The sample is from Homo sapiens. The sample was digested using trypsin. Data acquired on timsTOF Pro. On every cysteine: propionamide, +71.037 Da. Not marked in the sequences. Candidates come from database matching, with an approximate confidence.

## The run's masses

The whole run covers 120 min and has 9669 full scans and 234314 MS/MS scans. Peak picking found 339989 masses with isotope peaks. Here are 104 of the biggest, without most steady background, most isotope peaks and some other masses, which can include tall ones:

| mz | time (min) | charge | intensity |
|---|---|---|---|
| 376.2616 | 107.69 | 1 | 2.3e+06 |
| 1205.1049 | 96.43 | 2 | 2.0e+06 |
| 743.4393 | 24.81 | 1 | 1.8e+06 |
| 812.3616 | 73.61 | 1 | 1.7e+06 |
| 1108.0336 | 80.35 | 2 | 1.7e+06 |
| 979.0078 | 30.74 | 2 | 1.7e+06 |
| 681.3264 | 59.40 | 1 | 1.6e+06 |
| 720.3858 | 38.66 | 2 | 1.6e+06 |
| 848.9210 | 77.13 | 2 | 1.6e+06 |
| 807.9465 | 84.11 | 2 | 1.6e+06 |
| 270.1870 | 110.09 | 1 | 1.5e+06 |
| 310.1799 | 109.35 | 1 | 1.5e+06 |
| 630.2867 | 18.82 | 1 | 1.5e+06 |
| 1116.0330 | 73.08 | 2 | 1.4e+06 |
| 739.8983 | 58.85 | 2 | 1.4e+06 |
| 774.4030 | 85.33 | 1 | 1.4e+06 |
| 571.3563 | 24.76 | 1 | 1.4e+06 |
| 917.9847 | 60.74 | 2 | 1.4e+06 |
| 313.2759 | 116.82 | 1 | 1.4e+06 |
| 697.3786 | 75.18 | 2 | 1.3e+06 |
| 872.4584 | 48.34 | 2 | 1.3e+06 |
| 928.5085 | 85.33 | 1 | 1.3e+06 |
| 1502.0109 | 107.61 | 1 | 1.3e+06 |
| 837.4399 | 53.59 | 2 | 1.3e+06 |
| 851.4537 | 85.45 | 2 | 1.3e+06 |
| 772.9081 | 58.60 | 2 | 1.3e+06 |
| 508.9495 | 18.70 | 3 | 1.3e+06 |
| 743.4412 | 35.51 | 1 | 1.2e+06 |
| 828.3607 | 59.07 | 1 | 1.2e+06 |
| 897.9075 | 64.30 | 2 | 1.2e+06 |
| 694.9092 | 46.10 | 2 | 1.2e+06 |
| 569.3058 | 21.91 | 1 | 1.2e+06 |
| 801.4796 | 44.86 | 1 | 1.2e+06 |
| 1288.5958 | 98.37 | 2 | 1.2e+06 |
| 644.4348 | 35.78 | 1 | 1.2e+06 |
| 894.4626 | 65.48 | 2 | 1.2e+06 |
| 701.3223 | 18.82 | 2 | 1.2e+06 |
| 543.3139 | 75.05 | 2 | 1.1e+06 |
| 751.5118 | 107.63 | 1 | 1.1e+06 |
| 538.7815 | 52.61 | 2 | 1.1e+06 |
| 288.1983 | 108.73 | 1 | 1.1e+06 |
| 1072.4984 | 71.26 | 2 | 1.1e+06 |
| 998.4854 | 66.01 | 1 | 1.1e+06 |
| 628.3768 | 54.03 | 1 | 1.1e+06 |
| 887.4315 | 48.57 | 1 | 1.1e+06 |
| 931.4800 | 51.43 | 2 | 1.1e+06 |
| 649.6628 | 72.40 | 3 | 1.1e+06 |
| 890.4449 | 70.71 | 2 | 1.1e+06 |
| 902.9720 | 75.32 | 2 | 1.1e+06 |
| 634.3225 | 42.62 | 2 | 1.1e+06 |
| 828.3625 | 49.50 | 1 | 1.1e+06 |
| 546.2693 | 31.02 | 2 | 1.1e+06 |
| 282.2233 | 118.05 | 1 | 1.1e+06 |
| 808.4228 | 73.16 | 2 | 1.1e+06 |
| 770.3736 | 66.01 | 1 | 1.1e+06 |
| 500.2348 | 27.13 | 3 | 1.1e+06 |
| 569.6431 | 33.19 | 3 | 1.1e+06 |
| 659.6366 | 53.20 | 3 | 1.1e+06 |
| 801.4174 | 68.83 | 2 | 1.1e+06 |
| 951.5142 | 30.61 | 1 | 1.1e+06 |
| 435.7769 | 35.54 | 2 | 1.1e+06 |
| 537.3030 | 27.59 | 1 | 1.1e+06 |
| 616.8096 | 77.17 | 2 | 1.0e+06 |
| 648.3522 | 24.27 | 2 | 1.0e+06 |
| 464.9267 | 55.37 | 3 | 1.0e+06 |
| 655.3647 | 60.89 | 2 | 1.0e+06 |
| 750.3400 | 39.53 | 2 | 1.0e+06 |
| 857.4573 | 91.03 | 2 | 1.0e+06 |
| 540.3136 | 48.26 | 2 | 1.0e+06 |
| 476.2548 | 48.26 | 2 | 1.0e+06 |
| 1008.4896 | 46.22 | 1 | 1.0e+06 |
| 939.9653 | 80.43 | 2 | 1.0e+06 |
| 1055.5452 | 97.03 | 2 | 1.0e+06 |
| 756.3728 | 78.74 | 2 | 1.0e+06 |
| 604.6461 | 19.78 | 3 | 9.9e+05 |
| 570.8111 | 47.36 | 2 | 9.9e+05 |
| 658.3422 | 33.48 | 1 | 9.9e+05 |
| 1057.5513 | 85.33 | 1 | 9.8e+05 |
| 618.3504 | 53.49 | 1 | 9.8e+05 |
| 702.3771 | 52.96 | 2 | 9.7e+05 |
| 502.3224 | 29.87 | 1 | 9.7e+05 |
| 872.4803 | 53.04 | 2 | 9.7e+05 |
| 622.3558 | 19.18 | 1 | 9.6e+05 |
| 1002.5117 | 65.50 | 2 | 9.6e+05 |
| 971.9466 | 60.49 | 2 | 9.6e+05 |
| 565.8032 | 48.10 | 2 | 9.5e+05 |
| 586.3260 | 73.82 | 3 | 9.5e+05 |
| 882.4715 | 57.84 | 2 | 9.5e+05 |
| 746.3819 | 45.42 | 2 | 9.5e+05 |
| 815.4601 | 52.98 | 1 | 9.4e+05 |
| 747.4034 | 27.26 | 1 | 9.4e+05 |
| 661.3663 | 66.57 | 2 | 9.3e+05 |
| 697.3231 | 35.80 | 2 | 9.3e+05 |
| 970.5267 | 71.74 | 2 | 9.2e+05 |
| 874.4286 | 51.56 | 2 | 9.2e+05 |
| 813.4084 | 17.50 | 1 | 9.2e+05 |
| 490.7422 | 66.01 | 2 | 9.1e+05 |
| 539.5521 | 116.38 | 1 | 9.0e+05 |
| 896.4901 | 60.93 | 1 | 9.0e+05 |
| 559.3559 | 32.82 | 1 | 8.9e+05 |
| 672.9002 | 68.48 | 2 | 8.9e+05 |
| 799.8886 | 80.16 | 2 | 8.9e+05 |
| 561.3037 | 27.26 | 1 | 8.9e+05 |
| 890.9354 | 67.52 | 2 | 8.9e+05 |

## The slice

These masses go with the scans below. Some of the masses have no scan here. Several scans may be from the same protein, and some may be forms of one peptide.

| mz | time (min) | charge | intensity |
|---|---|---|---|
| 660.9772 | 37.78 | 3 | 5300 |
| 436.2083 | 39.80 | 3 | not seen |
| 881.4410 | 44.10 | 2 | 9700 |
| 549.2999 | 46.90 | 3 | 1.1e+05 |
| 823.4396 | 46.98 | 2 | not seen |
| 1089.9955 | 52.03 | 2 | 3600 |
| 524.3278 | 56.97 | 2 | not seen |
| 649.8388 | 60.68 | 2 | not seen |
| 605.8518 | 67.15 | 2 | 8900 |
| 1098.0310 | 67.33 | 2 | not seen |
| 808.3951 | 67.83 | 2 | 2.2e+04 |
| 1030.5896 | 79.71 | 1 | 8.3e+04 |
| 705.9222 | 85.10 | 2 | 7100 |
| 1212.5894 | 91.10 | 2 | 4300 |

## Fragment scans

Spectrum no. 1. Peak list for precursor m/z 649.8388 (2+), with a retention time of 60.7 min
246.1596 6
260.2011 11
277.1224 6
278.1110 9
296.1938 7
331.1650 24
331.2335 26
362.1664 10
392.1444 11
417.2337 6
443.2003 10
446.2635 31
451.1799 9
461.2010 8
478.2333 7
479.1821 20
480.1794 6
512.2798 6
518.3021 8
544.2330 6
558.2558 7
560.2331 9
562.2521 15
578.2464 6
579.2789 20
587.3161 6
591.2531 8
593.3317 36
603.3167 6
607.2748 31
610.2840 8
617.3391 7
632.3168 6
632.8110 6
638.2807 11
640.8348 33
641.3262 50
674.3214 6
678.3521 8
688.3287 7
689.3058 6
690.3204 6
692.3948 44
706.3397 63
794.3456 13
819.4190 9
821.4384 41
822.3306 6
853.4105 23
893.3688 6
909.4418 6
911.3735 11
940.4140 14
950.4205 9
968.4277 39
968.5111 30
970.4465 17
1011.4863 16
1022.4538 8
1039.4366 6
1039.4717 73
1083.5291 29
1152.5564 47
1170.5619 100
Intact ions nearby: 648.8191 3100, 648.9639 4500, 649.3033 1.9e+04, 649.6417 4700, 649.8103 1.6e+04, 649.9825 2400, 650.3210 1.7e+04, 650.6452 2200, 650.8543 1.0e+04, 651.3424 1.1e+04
Peptide: KSDFEVFDALK
Certainty: 0.99
Next best: none
Protein: 5'-AMP-activated protein kinase subunit beta-2 (PRKAB2, O43741)
Explained peaks: 260.2011 y2 | 331.1650 b3 | 331.2335 y3 | 392.1444 internal-DFE | 446.2635 y4 | 461.2010 b4-NH3 | 478.2333 b4 | 579.2789 a5 | 593.3317 y5 | 607.2748 b5 | 640.8348 precursor-H2O 2+ | 641.3262 precursor-NH3 2+ | 688.3287 b6-H2O | 689.3058 b6-NH3 | 692.3948 y6 | 706.3397 b6 | 821.4384 y7 | 853.4105 b7 | 950.4205 b8-H2O | 968.4277 b8 | 968.5111 y8 | 1022.4538 b9-NH3 | 1039.4717 b9 | 1083.5291 y9 | 1152.5564 b10 | 1170.5619 y10

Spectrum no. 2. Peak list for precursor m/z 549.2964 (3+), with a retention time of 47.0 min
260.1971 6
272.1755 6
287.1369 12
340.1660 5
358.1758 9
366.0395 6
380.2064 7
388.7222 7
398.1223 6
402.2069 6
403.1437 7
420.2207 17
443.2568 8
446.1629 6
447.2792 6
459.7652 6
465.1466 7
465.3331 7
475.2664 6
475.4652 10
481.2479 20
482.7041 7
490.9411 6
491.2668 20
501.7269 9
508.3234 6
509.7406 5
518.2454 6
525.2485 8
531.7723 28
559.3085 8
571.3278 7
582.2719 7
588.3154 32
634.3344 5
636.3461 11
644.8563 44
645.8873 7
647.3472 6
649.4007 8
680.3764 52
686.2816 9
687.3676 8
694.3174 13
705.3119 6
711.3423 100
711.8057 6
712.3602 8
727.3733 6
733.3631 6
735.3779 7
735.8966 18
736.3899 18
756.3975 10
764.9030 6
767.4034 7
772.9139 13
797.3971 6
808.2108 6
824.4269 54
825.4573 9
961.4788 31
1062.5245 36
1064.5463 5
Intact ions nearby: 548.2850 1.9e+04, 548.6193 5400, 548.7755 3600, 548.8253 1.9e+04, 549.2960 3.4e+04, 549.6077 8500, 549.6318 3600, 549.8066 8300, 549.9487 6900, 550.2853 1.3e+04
Peptide: TGQALLTHLYQSSAR
Certainty: 0.99
Next best: none
Protein: ELAV-like protein 3 (ELAVL3, Q14576)
Explained peaks: 287.1369 b3 | 340.1660 b4-H2O | 358.1758 b4 | 402.2069 y4-H2O | 420.2207 y4 | 481.2479 y8 2+ | 531.7723 y9 2+ | 588.3154 y10 2+ | 636.3461 y11-NH3 2+ | 644.8563 y11 2+ | 680.3764 y12 2+ | 694.3174 y6-NH3 | 711.3423 y6 | 727.3733 b14-H2O 2+ | 735.8966 y13-NH3 2+ | 736.3899 b14 2+ | 772.9139 y14 2+ | 824.4269 y7 | 961.4788 y8 | 1062.5245 y9

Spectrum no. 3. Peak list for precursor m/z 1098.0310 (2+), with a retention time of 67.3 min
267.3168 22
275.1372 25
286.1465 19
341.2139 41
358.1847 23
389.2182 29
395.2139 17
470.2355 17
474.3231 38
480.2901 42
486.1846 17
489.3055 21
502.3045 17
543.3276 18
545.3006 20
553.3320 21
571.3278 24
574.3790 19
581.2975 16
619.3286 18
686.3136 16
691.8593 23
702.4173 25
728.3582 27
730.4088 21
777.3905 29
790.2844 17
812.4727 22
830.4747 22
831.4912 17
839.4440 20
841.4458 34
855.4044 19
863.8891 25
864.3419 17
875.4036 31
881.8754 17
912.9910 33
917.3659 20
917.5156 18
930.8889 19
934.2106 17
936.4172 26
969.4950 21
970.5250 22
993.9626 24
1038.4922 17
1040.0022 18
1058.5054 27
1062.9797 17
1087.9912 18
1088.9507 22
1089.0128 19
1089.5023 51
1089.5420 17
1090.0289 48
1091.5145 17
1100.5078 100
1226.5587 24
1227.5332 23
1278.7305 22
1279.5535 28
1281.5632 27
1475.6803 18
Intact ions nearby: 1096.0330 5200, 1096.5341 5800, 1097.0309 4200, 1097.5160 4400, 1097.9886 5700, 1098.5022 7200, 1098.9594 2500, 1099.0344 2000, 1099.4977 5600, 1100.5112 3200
Peptide: N[+0.9840]GLLSNQLQSSEDEQAFVSK
Certainty: 0.25
Next best: none
Protein: A-type voltage-gated potassium channel KCND2 (KCND2, Q9NZV8), if the peptide is right
Explained peaks: 480.2901 y4 | 728.3582 b7 | 841.4458 b8 | 855.4044 y15 2+ | 969.4950 b9 | 1089.0128 precursor-H2O 2+ | 1226.5587 y11

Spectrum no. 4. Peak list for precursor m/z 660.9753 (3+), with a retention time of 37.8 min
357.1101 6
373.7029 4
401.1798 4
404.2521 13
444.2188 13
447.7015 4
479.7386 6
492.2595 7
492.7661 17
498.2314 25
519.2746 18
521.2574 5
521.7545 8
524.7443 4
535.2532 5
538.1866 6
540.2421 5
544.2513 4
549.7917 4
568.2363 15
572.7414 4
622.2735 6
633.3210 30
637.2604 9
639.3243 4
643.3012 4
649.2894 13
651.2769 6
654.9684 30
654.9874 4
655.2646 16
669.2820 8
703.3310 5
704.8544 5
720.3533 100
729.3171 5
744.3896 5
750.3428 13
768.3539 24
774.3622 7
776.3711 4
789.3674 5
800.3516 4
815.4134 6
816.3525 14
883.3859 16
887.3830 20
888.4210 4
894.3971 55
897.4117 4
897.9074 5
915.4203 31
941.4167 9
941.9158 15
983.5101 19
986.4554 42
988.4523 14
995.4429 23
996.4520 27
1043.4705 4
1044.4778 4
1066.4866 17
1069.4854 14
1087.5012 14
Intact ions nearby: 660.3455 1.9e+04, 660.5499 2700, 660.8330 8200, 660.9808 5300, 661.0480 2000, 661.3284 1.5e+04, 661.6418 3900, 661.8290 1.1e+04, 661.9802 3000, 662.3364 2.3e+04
Peptide: VSDEHSLFATCSNDGTVK
Certainty: 0.99
Next best: none
Protein: Phosphoinositide 3-kinase regulatory subunit 4 (PIK3R4, Q99570)
Explained peaks: 404.2521 y4 | 447.7015 y8 2+ | 498.2314 y9 2+ | 519.2746 y5 | 524.7443 y10-H2O 2+ | 535.2532 b10-H2O 2+ | 540.2421 a5 | 544.2513 b10 2+ | 568.2363 b5 | 622.2735 b11-H2O 2+ | 633.3210 y6 | 637.2604 b6-H2O | 654.9684 precursor-H2O 3+ | 655.2646 b6 | 703.3310 y7-NH3 | 720.3533 y7 | 750.3428 b7-H2O | 768.3539 b7 | 894.3971 y8 | 897.4117 b8-H2O | 897.9074 y16 2+ | 915.4203 b8 | 941.4167 y17 2+ | 941.9158 y17 2+ 13C | 986.4554 b9 | 995.4429 y9 | 996.4520 y9 13C | 1066.4866 y10 | 1069.4854 b10-H2O | 1087.5012 b10

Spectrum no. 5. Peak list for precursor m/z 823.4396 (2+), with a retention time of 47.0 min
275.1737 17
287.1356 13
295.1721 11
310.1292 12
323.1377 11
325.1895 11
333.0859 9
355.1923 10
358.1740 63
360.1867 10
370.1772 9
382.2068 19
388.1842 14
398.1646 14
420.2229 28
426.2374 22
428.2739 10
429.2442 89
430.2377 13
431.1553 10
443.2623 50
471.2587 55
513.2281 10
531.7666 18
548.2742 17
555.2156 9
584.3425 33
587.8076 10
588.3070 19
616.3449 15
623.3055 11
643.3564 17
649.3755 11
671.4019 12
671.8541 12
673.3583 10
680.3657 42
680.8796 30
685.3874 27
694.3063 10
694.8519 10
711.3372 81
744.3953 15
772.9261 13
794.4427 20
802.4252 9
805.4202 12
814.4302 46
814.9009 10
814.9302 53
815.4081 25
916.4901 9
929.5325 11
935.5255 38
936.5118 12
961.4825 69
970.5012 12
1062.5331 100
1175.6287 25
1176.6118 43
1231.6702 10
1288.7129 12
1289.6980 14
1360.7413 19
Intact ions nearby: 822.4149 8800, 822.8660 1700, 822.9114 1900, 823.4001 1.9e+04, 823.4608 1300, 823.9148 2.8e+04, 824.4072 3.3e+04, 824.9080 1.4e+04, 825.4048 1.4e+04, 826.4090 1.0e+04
Same neutral mass as scan 2, at another charge and at about the same time. Shared peaks include scan 2's y4, y6, y8, y9, y9 2+, y10 2+, y12 2+ and y14 2+.
Peptide: TGQALLTHLYQSSAR
Certainty: 0.99
Next best: none
Protein: ELAV-like protein 3 (ELAVL3, Q14576)
Explained peaks: 287.1356 b3 | 358.1740 b4 | 420.2229 y4 | 443.2623 a5 | 471.2587 b5 | 531.7666 y9 2+ | 548.2742 y5 | 584.3425 b6 | 588.3070 y10 2+ | 671.8541 y12-NH3 2+ | 680.3657 y12 2+ | 685.3874 b7 | 694.3063 y6-NH3 | 711.3372 y6 | 744.3953 y13 2+ | 772.9261 y14 2+ | 805.4202 b8-NH3 | 814.4302 precursor-H2O 2+ | 814.9302 precursor-NH3 2+ | 935.5255 b9 | 961.4825 y8 | 1062.5331 y9 | 1175.6287 y10 | 1288.7129 y11

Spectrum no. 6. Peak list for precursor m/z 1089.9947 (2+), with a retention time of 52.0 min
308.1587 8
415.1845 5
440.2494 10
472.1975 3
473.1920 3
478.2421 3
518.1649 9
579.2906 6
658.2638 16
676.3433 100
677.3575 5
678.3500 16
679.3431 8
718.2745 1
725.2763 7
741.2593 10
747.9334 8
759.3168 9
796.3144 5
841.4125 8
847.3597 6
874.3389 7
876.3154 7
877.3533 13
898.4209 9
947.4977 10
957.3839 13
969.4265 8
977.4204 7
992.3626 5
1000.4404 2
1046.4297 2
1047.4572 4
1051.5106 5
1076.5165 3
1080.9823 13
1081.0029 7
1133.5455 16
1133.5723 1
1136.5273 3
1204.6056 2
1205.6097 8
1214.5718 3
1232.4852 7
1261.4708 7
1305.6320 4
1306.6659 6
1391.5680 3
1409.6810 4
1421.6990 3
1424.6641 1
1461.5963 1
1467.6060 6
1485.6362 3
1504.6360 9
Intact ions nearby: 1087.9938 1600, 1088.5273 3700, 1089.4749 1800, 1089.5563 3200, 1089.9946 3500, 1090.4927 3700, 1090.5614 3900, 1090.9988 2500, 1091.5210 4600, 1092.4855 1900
Peptide: LQDDADTDTAGESALPTMTAR
Certainty: 0.99
Next best: none
Protein: A-type voltage-gated potassium channel KCND2 (KCND2, Q9NZV8)
Explained peaks: 472.1975 b4 | 478.2421 y4 | 579.2906 y5 | 658.2638 b6 | 676.3433 y6 | 759.3168 b7 | 874.3389 b8 | 947.4977 y9 | 957.3839 b9-H2O | 969.4265 y19 2+ | 1046.4297 b10 | 1080.9823 precursor-H2O 2+ | 1133.5723 y11 | 1204.6056 y12 | 1232.4852 b12 | 1305.6320 y13 | 1485.6362 b15-H2O

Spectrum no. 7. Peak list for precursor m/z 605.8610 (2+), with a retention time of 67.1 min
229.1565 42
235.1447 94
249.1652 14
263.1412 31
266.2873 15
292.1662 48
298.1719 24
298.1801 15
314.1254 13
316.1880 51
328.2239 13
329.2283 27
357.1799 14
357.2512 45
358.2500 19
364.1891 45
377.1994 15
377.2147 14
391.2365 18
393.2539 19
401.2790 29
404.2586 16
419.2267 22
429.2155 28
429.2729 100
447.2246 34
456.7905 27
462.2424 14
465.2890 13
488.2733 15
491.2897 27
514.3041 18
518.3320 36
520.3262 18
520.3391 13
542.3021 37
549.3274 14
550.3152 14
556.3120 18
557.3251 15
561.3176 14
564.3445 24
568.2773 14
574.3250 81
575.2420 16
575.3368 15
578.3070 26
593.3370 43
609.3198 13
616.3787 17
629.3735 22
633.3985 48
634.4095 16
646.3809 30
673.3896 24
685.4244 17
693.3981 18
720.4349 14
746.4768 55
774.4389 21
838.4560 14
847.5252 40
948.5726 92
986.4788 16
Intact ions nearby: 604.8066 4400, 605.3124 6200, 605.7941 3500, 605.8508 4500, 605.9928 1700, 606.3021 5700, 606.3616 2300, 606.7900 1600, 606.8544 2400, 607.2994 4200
Peptide: YVTTLLYKPI
Certainty: 0.99
Next best: none
Protein: 5'-AMP-activated protein kinase subunit beta-2 (PRKAB2, O43741) (or a close relative)
Explained peaks: 229.1565 y2 | 235.1447 a2 | 263.1412 b2 | 316.1880 internal-TTL | 328.2239 internal-TLL | 357.2512 y3 | 364.1891 b3 | 429.2729 internal-TTLL | 447.2246 b4-H2O | 491.2897 internal-TLLY | 518.3320 internal-LLYK | 578.3070 b5 | 616.3787 y5-NH3 | 633.3985 y5 | 673.3896 b6-H2O | 746.4768 y6 | 847.5252 y7 | 948.5726 y8

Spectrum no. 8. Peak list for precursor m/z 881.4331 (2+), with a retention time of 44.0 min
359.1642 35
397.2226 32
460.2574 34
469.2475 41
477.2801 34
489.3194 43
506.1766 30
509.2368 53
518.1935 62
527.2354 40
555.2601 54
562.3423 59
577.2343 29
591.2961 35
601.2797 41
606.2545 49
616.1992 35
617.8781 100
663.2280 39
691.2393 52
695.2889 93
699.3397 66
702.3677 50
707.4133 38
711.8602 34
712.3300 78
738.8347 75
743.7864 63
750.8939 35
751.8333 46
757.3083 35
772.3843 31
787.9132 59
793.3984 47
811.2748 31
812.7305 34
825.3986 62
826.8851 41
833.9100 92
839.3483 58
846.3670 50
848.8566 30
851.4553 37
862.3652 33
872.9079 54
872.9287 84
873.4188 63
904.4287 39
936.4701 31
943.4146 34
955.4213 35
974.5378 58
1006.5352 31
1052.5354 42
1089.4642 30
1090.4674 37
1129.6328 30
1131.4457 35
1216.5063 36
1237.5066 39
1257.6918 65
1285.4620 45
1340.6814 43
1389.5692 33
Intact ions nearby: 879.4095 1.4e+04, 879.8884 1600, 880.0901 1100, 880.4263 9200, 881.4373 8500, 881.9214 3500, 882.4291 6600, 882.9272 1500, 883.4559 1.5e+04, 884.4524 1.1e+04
Peptide: CSQDQGVLASELAQNK
Certainty: 0.90
Next best: none
Protein: Coiled-coil domain-containing protein 86 (CCDC86, Q9H6F5)
Explained peaks: 460.2574 y4 | 750.8939 y14 2+ | 772.3843 y7-NH3 | 872.9287 precursor-NH3 2+ | 1129.6328 y11 | 1257.6918 y12

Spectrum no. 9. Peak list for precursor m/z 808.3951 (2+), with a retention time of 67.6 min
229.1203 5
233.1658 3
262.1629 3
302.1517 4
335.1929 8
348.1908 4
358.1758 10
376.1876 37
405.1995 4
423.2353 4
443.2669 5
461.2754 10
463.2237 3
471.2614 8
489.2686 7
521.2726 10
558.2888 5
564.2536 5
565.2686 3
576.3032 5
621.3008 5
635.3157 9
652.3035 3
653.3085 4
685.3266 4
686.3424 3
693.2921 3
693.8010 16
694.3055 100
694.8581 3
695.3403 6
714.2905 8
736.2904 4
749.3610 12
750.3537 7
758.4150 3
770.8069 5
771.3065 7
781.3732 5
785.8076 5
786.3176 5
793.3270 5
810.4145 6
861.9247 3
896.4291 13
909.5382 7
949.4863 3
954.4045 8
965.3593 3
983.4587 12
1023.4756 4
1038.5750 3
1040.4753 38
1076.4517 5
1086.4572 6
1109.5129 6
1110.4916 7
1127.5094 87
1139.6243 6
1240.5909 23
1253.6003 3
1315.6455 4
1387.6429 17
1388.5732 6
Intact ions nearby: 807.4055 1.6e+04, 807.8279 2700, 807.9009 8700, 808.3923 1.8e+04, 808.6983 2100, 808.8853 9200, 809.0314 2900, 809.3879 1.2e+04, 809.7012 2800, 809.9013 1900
Peptide: EVFISGSFNNWSTK
Certainty: 0.99
Next best: none
Protein: 5'-AMP-activated protein kinase subunit beta-2 (PRKAB2, O43741)
Explained peaks: 229.1203 b2 | 335.1929 y3 | 348.1908 a3 | 358.1758 b3-H2O | 376.1876 b3 | 461.2754 a4 | 471.2614 b4-H2O | 489.2686 b4 | 521.2726 y4 | 558.2888 b5-H2O | 564.2536 y10 2+ | 576.3032 b5 | 635.3157 y5 | 685.3266 y12-H2O 2+ | 749.3610 y6 | 896.4291 y7 | 983.4587 y8 | 1040.4753 y9 | 1109.5129 y10-H2O | 1110.4916 y10-NH3 | 1127.5094 y10 | 1240.5909 y11 | 1387.6429 y12

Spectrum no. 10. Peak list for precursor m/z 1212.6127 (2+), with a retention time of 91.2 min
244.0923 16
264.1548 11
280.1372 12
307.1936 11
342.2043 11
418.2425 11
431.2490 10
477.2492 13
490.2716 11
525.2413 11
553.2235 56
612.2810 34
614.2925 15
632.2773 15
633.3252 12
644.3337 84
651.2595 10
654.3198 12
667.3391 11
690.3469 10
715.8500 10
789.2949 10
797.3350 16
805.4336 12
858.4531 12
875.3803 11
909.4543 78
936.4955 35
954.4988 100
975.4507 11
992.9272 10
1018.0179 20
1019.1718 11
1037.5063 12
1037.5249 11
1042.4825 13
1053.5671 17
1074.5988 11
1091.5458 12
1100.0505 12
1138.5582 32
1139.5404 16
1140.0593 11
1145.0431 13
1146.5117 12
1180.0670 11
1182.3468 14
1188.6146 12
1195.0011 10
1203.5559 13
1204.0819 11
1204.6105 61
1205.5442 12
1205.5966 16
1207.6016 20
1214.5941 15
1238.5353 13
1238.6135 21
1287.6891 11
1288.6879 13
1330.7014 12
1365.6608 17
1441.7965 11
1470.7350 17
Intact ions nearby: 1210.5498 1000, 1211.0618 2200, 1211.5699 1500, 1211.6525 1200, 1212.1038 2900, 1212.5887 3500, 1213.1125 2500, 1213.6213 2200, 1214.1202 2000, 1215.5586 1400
Peptide: unassigned

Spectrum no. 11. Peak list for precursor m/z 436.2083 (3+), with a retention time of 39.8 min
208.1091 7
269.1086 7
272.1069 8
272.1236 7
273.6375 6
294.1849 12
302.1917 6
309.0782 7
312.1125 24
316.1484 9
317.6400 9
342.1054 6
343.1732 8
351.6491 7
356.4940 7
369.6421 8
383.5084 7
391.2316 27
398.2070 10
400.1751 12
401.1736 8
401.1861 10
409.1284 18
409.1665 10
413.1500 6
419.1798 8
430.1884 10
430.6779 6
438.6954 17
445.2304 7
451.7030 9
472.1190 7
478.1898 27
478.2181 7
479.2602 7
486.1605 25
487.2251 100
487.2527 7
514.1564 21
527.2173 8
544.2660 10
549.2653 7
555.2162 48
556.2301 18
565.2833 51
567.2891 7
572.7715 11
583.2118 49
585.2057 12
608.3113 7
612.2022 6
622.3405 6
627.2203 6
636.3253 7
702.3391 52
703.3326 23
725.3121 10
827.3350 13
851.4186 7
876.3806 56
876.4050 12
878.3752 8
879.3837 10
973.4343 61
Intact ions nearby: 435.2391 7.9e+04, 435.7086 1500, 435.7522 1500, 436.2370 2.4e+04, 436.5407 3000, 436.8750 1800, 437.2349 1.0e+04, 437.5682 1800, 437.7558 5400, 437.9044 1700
Peptide: YGLPCHCPFK
Certainty: 0.99
Next best: none
Protein: Ganglioside GM2 activator (GM2A, P17900)
Explained peaks: 294.1849 y2 | 391.2316 y3 | 409.1665 internal-PCH | 430.1884 y6-NH3 2+ | 438.6954 y6 2+ | 486.1605 internal-CHC | 487.2251 y7 2+ | 556.2301 internal-HCPF | 565.2833 y4 | 583.2118 internal-PCHC | 702.3391 y5 | 827.3350 internal-PCHCPF | 876.3806 y6 | 973.4343 y7

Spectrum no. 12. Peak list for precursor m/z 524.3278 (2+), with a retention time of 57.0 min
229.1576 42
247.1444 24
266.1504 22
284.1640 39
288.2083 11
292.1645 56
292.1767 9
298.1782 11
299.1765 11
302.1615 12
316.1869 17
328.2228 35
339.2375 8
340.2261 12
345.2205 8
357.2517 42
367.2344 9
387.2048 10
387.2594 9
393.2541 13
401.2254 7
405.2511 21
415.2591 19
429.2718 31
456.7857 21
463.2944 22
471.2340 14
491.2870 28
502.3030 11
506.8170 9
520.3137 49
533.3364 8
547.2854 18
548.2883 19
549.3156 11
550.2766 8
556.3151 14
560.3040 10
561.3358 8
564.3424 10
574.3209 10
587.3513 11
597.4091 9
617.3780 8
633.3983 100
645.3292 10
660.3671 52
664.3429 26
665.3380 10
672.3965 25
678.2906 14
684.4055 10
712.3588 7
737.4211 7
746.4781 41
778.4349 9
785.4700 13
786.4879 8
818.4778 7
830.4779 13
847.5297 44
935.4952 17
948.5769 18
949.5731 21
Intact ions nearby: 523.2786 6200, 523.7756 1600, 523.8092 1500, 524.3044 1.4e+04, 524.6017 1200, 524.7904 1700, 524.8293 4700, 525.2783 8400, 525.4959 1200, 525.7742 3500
Against scan 7, the neutral mass is about 163.07 Da lighter. The peaks in common include scan 7's y2, y3, y5, y6, y7 and y8.
Peptide: VTTLLYKPI
Certainty: 0.99
Next best: none
Protein: 5'-AMP-activated protein kinase subunit beta-2 (PRKAB2, O43741) (or a close relative)
Explained peaks: 229.1576 y2 | 284.1640 b3-H2O | 298.1782 internal-TTL-H2O | 316.1869 internal-TTL | 328.2228 internal-TLL | 339.2375 y3-H2O | 340.2261 y3-NH3 | 357.2517 y3 | 387.2594 a4 | 405.2511 internal-LYK | 415.2591 b4 | 429.2718 internal-TTLL | 491.2870 internal-TLLY | 502.3030 y4-H2O | 520.3137 y4 | 633.3983 y5 | 746.4781 y6 | 847.5297 y7 | 948.5769 y8 | 949.5731 y8 13C

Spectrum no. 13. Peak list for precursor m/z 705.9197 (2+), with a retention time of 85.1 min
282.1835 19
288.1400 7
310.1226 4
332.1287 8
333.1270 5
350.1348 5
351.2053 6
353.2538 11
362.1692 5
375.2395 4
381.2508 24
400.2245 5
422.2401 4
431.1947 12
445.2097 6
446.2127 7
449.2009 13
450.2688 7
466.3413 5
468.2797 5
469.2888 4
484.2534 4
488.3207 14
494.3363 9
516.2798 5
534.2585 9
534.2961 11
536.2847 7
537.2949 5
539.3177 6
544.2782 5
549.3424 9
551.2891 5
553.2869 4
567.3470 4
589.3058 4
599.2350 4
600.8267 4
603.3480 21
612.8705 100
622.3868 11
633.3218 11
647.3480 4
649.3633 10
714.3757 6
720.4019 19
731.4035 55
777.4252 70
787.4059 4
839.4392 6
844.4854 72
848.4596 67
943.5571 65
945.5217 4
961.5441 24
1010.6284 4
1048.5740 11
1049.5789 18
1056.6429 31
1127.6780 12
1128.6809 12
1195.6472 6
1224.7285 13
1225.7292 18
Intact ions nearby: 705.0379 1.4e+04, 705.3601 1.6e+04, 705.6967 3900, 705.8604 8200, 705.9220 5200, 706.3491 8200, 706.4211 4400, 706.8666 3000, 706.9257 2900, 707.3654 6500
Peptide: SVPAIVLQDLSLR
Certainty: 0.99
Next best: none
Protein: Synaptotagmin-12 (SYT12, Q8IV01)
Explained peaks: 282.1835 internal-PAI | 375.2395 y3 | 381.2508 internal-VPAI | 450.2688 b5-H2O | 468.2797 b5 | 488.3207 y4 | 494.3363 internal-PAIVL | 549.3424 b6-H2O | 567.3470 b6 | 603.3480 y5 | 612.8705 y11 2+ | 714.3757 y6-NH3 | 731.4035 y6 | 844.4854 y7 | 943.5571 y8 | 1056.6429 y9 | 1127.6780 y10 | 1128.6809 y10 13C | 1224.7285 y11 | 1225.7292 y11 13C

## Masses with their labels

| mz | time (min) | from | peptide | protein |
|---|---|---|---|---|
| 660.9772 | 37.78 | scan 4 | VSDEHSLFATCSNDGTVK | PIK3R4 |
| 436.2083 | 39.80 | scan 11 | YGLPCHCPFK | GM2A |
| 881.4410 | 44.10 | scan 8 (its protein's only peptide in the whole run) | CSQDQGVLASELAQNK | CCDC86 (rests on one peptide) |
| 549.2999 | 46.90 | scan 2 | TGQALLTHLYQSSAR | ELAVL3 |
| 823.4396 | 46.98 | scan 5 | TGQALLTHLYQSSAR | ELAVL3 |
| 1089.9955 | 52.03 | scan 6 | LQDDADTDTAGESALPTMTAR | KCND2 |
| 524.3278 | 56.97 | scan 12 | VTTLLYKPI | PRKAB2 (or a close relative) |
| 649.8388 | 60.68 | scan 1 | KSDFEVFDALK | PRKAB2 |
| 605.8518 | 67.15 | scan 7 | YVTTLLYKPI | PRKAB2 (or a close relative) |
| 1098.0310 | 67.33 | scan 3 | N[+0.9840]GLLSNQLQSSEDEQAFVSK (only a guess) | KCND2, if the peptide is right |
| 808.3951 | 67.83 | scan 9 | EVFISGSFNNWSTK | PRKAB2 |
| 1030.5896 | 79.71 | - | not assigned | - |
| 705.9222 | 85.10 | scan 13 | SVPAIVLQDLSLR | SYT12 |
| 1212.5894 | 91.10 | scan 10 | not assigned | - |

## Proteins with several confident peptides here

- Scans 1, 7, 9 and 12: 4 peptides of 5'-AMP-activated protein kinase subunit beta-2 (PRKAB2, O43741). These scans cover residues 89-102, 157-167 and 263-272 of its 272 residues. 2 of the peptides could also come from a close relative.